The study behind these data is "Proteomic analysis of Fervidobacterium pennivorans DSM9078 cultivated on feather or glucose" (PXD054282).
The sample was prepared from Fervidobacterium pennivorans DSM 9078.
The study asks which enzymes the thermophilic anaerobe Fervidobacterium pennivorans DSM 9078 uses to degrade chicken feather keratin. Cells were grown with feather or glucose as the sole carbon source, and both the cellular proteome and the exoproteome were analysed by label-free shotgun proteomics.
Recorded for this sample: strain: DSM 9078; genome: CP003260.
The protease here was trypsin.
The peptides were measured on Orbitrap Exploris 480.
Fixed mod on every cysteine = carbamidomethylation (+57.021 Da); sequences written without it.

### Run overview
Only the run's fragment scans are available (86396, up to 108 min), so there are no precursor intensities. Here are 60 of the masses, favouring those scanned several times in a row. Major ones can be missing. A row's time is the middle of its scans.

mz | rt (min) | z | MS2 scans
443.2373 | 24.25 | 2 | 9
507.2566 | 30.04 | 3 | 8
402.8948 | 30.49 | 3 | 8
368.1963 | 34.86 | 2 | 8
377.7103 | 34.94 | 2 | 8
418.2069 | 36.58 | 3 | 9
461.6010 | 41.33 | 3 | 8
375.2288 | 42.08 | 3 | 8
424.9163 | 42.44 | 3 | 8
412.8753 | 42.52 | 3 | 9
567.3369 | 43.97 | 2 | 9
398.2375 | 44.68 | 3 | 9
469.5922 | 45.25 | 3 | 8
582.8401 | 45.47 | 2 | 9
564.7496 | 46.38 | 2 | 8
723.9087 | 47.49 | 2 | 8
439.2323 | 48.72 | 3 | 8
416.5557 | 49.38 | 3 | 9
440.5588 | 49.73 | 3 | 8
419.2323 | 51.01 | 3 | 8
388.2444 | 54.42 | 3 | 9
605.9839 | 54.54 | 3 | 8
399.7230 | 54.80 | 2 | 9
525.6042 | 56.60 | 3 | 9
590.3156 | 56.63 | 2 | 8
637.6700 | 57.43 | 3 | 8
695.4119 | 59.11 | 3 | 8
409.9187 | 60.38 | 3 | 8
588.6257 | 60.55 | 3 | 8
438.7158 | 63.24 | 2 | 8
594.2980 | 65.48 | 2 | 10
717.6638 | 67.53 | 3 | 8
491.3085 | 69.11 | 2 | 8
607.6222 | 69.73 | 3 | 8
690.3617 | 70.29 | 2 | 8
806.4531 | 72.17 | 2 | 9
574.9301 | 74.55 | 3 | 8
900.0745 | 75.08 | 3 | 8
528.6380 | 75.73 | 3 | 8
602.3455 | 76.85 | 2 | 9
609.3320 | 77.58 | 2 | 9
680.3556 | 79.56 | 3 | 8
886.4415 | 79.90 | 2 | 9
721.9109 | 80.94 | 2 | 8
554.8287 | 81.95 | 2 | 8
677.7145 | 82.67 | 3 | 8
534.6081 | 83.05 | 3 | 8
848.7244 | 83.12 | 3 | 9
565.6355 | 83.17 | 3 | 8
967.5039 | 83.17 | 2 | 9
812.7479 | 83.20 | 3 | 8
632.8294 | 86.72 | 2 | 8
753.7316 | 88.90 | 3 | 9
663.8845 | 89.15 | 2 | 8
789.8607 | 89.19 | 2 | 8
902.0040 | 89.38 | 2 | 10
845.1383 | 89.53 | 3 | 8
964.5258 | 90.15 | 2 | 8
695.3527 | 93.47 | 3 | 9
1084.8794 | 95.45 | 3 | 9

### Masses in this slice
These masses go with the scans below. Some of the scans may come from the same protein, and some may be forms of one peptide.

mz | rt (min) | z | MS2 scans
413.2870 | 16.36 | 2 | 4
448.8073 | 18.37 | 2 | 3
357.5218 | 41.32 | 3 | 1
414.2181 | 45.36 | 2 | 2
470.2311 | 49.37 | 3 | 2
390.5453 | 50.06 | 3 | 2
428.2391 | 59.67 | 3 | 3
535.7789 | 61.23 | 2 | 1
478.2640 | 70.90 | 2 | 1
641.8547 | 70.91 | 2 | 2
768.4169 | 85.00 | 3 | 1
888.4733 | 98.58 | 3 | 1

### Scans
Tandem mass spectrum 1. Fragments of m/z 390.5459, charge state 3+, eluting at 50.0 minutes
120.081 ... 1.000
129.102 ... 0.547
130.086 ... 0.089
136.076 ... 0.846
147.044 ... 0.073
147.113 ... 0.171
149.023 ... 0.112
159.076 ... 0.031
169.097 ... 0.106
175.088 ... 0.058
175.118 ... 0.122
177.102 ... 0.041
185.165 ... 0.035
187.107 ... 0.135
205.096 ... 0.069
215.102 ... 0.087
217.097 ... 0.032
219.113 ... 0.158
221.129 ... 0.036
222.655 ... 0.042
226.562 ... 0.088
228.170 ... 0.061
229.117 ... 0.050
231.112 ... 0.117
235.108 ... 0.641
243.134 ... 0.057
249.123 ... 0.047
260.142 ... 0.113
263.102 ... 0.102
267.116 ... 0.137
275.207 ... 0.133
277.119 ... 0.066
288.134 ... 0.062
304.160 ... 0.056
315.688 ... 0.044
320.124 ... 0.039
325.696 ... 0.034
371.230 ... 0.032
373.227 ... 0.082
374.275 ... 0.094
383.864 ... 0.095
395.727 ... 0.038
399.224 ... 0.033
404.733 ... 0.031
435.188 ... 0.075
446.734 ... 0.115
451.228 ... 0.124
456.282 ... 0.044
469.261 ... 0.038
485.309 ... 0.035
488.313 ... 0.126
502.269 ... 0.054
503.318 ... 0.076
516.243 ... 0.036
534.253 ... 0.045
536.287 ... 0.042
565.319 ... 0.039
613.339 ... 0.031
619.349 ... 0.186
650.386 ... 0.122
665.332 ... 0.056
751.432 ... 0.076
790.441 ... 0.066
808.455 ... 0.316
Ions assigned: 147.113 y1, 275.207 y2, 374.275 y3, 503.318 y4, 650.386 y5, 325.696 y5++, 751.432 y6, 808.455 y7, 404.733 y7++, 215.102 b2, 129.102 y1-H2O, 130.086 y1-NH3, 485.309 y4-H2O, 790.441 y7-H2O, 395.727 y7-H2O++, 469.261 y8-H2O++, 187.107 a2, 320.124 internal-DFG, 435.188 internal-GTFE, 120.081 immonium F
Best match: VDFGTFEVKK
Estimated confidence: 99%

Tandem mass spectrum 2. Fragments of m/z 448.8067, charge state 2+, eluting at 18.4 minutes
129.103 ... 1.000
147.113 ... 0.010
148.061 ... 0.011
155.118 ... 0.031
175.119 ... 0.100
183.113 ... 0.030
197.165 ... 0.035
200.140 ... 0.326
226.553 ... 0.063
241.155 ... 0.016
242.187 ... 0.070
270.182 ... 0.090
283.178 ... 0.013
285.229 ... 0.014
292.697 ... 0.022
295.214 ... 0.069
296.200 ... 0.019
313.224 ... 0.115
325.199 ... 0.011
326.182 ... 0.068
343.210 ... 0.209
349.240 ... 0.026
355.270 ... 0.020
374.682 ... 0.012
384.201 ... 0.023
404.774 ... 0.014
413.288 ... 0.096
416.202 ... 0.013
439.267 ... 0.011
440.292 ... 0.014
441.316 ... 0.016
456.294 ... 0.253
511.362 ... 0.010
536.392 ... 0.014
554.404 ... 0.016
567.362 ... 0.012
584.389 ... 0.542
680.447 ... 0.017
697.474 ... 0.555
Ions assigned: 175.119 y1, 343.210 y3, 456.294 y4, 584.389 y5, 292.697 y5++, 697.474 y6, 349.240 y6++, 413.288 y7++, 200.140 b2, 313.224 b3, 441.316 b4, 554.404 b5, 325.199 y3-H2O, 326.182 y3-NH3, 439.267 y4-NH3, 567.362 y5-NH3, 680.447 y6-NH3, 404.774 y7-NH3++, 183.113 b2-NH3, 295.214 b3-H2O, 296.200 b3-NH3, 536.392 b5-H2O, 285.229 a3, 440.292 precursor-NH3++, 242.187 internal-KI, 355.270 internal-IKI
Best match: AKIKIPAR
Estimated confidence: 99%

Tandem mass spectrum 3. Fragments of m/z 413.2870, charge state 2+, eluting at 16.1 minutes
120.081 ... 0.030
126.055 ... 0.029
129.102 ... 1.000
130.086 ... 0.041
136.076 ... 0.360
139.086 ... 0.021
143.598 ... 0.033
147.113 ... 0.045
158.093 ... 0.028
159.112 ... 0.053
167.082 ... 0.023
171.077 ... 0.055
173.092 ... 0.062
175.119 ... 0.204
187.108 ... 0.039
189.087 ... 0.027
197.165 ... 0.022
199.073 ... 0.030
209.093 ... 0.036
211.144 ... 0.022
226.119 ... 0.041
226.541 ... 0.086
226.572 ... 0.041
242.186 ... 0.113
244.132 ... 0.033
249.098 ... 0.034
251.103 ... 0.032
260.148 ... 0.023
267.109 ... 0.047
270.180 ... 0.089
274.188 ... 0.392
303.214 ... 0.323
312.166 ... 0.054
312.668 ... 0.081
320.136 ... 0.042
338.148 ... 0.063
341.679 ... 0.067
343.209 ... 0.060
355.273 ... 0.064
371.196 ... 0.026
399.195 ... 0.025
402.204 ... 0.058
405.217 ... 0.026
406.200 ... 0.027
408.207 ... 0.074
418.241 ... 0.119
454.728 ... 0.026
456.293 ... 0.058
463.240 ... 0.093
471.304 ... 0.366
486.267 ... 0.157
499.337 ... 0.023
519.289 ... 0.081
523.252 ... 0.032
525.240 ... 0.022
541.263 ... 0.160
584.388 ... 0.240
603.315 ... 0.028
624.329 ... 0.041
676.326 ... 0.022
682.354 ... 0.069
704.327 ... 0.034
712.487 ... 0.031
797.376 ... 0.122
Ions assigned: 147.113 y1, 303.214 y2, 471.304 y4, 584.388 y5, 712.487 y6, 242.186 b2, 355.273 b3, 129.102 y1-H2O, 130.086 y1-NH3
Best match: IKIPARK
Estimated confidence: 95%

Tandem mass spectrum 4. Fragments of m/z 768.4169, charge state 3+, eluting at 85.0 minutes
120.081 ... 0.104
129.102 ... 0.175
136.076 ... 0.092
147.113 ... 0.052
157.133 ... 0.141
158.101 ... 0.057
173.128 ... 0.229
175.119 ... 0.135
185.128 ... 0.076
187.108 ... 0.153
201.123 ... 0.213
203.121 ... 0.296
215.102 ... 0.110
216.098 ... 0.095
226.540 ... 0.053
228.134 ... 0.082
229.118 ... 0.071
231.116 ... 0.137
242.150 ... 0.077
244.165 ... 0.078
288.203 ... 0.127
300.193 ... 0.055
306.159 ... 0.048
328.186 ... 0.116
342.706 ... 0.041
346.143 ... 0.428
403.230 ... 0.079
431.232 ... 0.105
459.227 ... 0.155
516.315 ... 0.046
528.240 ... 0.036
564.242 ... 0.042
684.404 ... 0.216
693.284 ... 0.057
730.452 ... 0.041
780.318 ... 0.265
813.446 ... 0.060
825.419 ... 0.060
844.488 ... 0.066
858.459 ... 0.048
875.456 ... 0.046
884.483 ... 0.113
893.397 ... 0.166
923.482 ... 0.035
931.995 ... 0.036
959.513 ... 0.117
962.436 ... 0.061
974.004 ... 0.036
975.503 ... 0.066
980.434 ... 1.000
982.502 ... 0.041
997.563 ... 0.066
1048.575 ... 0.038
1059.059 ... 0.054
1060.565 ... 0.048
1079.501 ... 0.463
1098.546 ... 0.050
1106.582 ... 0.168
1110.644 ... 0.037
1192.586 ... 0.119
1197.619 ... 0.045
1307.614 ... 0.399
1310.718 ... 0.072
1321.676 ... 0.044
Ions assigned: nothing assigned
Best match: unknown
Some peaks fit a peptide that may have been co-isolated: MVDLVSLSEEEMR/2 at m/z 769.37, with 175.119 y1, 231.116 b2, 306.159 y2, 346.143 b3, 459.227 b4, 564.242 y4, 693.284 y5, 780.318 y6, 893.397 y7, 980.434 y8, 1079.501 y9, 1192.586 y10, 1307.614 y11

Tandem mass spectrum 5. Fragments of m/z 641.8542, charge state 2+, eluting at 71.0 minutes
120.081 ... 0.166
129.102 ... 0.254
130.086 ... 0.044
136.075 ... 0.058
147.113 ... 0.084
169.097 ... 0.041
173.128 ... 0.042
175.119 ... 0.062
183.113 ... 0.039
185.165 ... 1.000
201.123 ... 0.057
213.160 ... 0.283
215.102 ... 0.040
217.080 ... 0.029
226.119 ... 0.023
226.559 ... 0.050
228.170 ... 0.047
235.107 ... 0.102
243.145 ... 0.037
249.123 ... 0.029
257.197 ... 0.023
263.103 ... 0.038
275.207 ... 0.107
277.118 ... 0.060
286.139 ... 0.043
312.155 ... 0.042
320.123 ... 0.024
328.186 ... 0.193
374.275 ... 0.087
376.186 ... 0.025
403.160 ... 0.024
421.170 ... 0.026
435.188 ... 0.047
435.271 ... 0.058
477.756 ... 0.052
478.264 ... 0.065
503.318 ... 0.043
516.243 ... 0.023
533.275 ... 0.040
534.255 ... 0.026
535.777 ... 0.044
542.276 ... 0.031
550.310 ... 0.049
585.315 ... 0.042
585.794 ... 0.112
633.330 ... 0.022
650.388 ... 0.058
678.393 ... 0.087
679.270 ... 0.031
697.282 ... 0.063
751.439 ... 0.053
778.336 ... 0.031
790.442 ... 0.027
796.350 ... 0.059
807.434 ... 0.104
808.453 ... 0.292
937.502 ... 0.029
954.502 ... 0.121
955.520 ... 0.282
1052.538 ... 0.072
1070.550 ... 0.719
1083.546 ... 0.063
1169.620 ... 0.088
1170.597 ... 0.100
Against scan 1, this peptide measures about 113.08 Da heavier. Shared peaks include scan 1's y1, y2, y3, y4, y5, y6 and y7. Shifted by that mass: that scan's b2 to 328.186 (b3 here).
Ions assigned: 147.113 y1, 275.207 y2, 374.275 y3, 503.318 y4, 650.388 y5, 751.439 y6, 808.453 y7, 955.520 y8, 478.264 y8++, 1070.550 y9, 535.777 y9++, 1169.620 y10, 585.315 y10++, 213.160 b2, 328.186 b3, 633.330 b6, 129.102 y1-H2O, 130.086 y1-NH3, 257.197 y2-H2O, 790.442 y7-H2O, 1052.538 y9-H2O, 185.165 a2, 215.102 internal-VD, 228.170 internal-VK, 235.107 internal-DF-CO, 249.123 internal-TF, 263.103 internal-DF, 277.118 internal-FE, 320.123 internal-DFG, 376.186 internal-FEV, 421.170 internal-DFGT, 435.188 internal-GTFE, 120.081 immonium F
Best match: LVDFGTFEVKK
Estimated confidence: 99%

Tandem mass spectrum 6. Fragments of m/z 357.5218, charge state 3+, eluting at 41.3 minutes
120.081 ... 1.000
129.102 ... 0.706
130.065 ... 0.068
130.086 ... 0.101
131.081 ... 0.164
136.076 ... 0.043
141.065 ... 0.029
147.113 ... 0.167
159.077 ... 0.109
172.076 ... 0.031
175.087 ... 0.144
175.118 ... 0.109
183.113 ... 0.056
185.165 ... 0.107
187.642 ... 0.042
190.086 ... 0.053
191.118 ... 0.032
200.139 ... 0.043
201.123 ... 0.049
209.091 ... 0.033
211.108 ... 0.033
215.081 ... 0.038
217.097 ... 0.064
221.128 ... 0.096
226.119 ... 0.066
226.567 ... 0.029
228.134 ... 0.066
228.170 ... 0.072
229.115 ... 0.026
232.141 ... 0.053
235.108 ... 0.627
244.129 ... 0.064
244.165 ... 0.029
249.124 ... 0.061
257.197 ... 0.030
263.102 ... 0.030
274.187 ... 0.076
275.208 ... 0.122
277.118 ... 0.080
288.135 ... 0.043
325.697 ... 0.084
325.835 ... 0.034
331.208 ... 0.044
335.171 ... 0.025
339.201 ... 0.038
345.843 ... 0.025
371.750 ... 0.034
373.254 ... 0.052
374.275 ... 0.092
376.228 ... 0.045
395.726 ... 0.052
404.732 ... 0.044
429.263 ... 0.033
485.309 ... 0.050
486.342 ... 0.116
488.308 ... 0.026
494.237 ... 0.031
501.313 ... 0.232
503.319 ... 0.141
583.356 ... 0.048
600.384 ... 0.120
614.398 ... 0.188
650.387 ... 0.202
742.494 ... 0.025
Relative to scan 1, the neutral mass is about 99.07 Da lighter. Shared peaks include that scan's y1, y2, y3, y4, y5, y5++ and y7++.
Ions assigned: 147.113 y1, 275.208 y2, 374.275 y3, 187.642 y3++, 503.319 y4, 650.387 y5, 325.697 y5++, 404.732 y7++, 263.102 b2, 129.102 y1-H2O, 130.086 y1-NH3, 257.197 y2-H2O, 485.309 y4-H2O, 395.726 y7-H2O++, 235.108 a2, 131.081 internal-GT-CO, 141.065 internal-GT-H2O, 159.077 internal-GT, 221.128 internal-TF-CO, 228.170 internal-VK, 249.124 internal-TF, 277.118 internal-FE, 120.081 immonium F
Best match: DFGTFEVKK
Estimated confidence: 99%

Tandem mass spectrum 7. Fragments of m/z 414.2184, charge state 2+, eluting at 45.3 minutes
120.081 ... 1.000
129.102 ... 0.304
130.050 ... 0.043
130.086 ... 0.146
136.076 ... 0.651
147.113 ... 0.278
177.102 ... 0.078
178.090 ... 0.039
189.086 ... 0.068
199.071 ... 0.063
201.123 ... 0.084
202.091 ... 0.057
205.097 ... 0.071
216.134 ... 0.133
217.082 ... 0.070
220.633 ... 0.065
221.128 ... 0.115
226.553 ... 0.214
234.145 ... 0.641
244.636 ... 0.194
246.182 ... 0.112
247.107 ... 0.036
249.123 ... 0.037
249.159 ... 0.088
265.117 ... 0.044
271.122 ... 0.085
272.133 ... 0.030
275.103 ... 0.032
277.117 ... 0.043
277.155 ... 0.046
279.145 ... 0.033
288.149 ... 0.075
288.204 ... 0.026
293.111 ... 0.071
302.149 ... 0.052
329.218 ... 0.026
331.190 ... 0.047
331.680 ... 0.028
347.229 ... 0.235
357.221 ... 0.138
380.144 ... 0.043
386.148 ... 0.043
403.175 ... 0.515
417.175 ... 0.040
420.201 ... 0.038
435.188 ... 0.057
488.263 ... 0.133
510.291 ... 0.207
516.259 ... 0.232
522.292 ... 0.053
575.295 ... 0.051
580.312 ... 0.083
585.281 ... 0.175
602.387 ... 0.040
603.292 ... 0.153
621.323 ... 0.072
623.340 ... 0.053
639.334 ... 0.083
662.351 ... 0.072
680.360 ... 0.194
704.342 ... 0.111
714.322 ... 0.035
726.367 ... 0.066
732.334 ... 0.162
Ions assigned: 147.113 y1, 246.182 y2, 522.292 y4, 623.340 y5, 680.360 y6, 205.097 b2, 129.102 y1-H2O, 130.086 y1-NH3, 662.351 y6-H2O, 331.680 y6-H2O++, 177.102 a2, 435.188 internal-GTFE, 120.081 immonium F
Best match: FGTFEVK
Estimated confidence: 98%

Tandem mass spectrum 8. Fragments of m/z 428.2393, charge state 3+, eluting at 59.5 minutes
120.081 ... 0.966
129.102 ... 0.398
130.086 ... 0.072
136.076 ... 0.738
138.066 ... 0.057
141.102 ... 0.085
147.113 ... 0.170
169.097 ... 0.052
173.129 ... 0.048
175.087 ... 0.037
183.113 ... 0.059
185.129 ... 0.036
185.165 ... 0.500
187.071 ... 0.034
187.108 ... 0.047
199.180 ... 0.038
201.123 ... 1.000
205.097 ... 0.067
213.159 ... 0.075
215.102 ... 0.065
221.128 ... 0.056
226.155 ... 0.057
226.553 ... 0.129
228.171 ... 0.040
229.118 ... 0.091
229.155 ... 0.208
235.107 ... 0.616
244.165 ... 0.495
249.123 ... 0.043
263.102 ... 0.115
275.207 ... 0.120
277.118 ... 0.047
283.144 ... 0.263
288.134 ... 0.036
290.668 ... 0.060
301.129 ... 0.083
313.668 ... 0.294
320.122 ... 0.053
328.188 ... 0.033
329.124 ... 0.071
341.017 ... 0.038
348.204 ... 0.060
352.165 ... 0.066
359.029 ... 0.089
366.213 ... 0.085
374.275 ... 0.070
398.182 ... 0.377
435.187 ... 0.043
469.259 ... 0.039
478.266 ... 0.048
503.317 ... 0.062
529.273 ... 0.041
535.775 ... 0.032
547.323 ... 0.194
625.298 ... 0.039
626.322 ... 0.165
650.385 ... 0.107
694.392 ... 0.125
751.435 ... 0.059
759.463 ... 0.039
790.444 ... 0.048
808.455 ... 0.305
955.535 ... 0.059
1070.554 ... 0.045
Same neutral mass as scan 5, in a different charge state, but 12 min earlier. The peaks in common include scan 5's y3, y4, y5, y6, y7, y8++, y9 and y9++.
Ions assigned: 147.113 y1, 275.207 y2, 374.275 y3, 503.317 y4, 650.385 y5, 751.435 y6, 808.455 y7, 478.266 y8++, 1070.554 y9, 535.775 y9++, 213.159 b2, 328.188 b3, 129.102 y1-H2O, 130.086 y1-NH3, 790.444 y7-H2O, 469.259 y8-H2O++, 185.165 a2, 320.122 internal-DFG, 435.187 internal-GTFE, 120.081 immonium F
Best match: LVDFGTFEVKK
Estimated confidence: 99%

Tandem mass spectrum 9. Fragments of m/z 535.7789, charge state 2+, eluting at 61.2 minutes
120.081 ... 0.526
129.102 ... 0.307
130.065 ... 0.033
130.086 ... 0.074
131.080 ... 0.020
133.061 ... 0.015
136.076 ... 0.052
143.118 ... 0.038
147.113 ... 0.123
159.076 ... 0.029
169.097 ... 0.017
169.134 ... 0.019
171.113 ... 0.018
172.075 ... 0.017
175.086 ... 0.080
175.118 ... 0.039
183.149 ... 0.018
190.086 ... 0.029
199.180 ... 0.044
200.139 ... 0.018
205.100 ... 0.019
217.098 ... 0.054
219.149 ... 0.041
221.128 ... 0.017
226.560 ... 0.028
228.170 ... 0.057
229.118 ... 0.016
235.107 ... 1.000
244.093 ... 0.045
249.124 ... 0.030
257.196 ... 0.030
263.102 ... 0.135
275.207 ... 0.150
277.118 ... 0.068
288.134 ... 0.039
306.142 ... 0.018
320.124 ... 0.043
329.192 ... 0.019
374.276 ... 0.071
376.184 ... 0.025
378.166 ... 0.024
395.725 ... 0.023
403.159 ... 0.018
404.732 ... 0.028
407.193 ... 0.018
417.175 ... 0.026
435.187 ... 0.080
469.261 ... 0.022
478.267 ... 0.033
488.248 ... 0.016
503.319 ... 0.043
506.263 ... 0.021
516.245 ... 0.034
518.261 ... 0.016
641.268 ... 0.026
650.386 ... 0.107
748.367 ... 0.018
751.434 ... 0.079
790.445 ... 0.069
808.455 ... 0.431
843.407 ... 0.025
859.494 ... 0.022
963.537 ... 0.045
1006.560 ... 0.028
The same neutral mass as scan 6, in a different charge state, but 20 min later. Shared peaks include that scan's b2, y1, y2, y3, y4, y5 and y7++.
Ions assigned: 147.113 y1, 275.207 y2, 374.276 y3, 503.319 y4, 650.386 y5, 751.434 y6, 808.455 y7, 404.732 y7++, 478.267 y8++, 263.102 b2, 320.124 b3, 129.102 y1-H2O, 130.086 y1-NH3, 257.196 y2-H2O, 790.445 y7-H2O, 395.725 y7-H2O++, 469.261 y8-H2O++, 403.159 b4-H2O, 235.107 a2, 131.080 internal-GT-CO, 159.076 internal-GT, 221.128 internal-TF-CO, 228.170 internal-VK, 229.118 internal-EV, 249.124 internal-TF, 277.118 internal-FE, 288.134 internal-FGT-H2O, 306.142 internal-FGT, 376.184 internal-FEV, 378.166 internal-TFE, 435.187 internal-GTFE, 120.081 immonium F
Best match: DFGTFEVKK
Estimated confidence: 99%

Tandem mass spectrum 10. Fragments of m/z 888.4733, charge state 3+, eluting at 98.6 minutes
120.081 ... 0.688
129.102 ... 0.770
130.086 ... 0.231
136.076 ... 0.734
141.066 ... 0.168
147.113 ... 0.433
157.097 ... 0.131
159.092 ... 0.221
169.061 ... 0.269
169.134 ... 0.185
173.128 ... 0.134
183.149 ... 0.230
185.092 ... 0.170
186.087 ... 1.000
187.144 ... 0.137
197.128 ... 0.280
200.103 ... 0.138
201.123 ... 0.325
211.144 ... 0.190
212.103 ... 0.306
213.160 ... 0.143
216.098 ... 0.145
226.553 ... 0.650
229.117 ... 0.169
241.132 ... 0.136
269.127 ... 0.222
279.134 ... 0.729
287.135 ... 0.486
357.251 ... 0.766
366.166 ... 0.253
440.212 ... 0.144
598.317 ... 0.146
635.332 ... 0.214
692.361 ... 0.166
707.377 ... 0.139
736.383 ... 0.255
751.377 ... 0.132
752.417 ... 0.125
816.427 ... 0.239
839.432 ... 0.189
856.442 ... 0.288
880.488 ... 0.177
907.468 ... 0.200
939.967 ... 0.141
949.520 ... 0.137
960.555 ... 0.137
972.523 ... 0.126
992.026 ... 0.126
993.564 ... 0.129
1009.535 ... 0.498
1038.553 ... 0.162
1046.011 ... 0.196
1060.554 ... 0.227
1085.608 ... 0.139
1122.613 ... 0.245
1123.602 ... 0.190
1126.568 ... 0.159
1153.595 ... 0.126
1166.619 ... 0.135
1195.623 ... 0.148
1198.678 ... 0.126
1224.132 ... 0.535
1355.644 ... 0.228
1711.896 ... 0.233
Ions assigned: nothing assigned
Best match: not identified

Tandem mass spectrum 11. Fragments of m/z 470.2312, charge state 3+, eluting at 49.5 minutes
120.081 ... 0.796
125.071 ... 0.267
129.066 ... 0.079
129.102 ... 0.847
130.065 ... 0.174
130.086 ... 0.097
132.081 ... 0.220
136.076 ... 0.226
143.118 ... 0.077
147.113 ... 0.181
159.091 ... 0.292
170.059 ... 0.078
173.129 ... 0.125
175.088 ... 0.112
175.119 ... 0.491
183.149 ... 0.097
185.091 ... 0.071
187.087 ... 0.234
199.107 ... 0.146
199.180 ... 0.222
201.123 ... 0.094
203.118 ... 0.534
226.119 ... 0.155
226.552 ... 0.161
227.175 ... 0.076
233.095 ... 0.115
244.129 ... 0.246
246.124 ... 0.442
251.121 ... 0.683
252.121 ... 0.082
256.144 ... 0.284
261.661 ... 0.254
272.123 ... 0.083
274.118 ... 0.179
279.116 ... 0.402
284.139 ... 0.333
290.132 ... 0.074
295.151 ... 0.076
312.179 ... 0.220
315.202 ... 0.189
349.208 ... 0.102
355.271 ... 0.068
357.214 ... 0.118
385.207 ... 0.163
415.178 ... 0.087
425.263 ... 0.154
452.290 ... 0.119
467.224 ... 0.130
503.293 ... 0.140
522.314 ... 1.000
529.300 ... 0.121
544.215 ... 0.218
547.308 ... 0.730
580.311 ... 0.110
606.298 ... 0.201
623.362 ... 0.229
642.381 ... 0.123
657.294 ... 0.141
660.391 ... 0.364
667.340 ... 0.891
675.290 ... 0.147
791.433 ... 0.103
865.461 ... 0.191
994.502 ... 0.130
Ions assigned: nothing assigned
Best match: no peptide assigned

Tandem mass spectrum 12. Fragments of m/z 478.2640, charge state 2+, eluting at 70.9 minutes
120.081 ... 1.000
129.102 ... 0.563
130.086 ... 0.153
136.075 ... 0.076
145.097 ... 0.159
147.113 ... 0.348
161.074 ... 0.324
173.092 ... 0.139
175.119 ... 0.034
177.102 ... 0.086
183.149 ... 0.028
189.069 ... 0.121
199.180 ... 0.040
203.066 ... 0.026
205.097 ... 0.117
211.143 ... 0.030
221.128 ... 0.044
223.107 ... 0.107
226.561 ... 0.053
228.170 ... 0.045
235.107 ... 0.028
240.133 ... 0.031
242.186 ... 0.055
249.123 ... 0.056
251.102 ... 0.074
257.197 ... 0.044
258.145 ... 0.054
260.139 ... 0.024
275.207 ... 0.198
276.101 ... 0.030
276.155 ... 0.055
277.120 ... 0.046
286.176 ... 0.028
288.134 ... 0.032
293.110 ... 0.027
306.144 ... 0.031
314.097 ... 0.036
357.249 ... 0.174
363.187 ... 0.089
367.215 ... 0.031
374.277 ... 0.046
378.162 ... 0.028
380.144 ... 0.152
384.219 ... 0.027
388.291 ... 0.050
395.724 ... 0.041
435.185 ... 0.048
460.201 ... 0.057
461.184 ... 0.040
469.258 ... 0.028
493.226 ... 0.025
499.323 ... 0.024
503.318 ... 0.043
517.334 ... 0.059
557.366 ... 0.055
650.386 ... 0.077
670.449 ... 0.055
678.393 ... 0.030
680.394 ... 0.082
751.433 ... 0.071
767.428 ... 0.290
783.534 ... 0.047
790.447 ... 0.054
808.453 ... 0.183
Relative to scan 9, the neutral mass is about 115.03 Da lighter. Shared peaks include that scan's y1, y2, y3, y4, y5, y6 and y7. Moved by the same mass: that scan's b3 to 205.097 (b2 here).
Ions assigned: 147.113 y1, 275.207 y2, 374.277 y3, 503.318 y4, 650.386 y5, 751.433 y6, 808.453 y7, 205.097 b2, 306.144 b3, 129.102 y1-H2O, 130.086 y1-NH3, 257.197 y2-H2O, 357.249 y3-NH3, 367.215 y6-H2O++, 790.447 y7-H2O, 395.724 y7-H2O++, 288.134 b3-H2O, 177.102 a2, 469.258 precursor-H2O++, 221.128 internal-TF-CO, 228.170 internal-VK, 249.123 internal-TF, 277.120 internal-FE, 378.162 internal-TFE, 435.185 internal-GTFE, 120.081 immonium F
Best match: FGTFEVKK
Estimated confidence: 99%

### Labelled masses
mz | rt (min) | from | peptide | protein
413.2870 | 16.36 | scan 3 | IKIPARK | Bacterial nucleoid DNA-binding protein (H9U9H9)
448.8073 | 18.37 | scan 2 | AKIKIPAR | Bacterial nucleoid DNA-binding protein (H9U9H9)
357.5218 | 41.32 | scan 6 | DFGTFEVKK | Bacterial nucleoid DNA-binding protein (H9U9H9)
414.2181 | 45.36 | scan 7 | FGTFEVK | Bacterial nucleoid DNA-binding protein (H9U9H9)
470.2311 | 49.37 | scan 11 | no label | -
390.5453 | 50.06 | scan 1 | VDFGTFEVKK | Bacterial nucleoid DNA-binding protein (H9U9H9)
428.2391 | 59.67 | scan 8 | LVDFGTFEVKK | Bacterial nucleoid DNA-binding protein (H9U9H9)
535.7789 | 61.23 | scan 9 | DFGTFEVKK | Bacterial nucleoid DNA-binding protein (H9U9H9)
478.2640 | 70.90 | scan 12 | FGTFEVKK | Bacterial nucleoid DNA-binding protein (H9U9H9)
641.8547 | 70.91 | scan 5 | LVDFGTFEVKK | Bacterial nucleoid DNA-binding protein (H9U9H9)
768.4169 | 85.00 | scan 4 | no label | -
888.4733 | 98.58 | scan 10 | no label | -

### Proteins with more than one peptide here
- Scans 1, 2, 3, 5, 6, 7, 8, 9 and 12: 7 peptides of Bacterial nucleoid DNA-binding protein (Ferpe_0009, H9U9H9). These scans cover residues 44-54 and 67-75 of its 91 residues.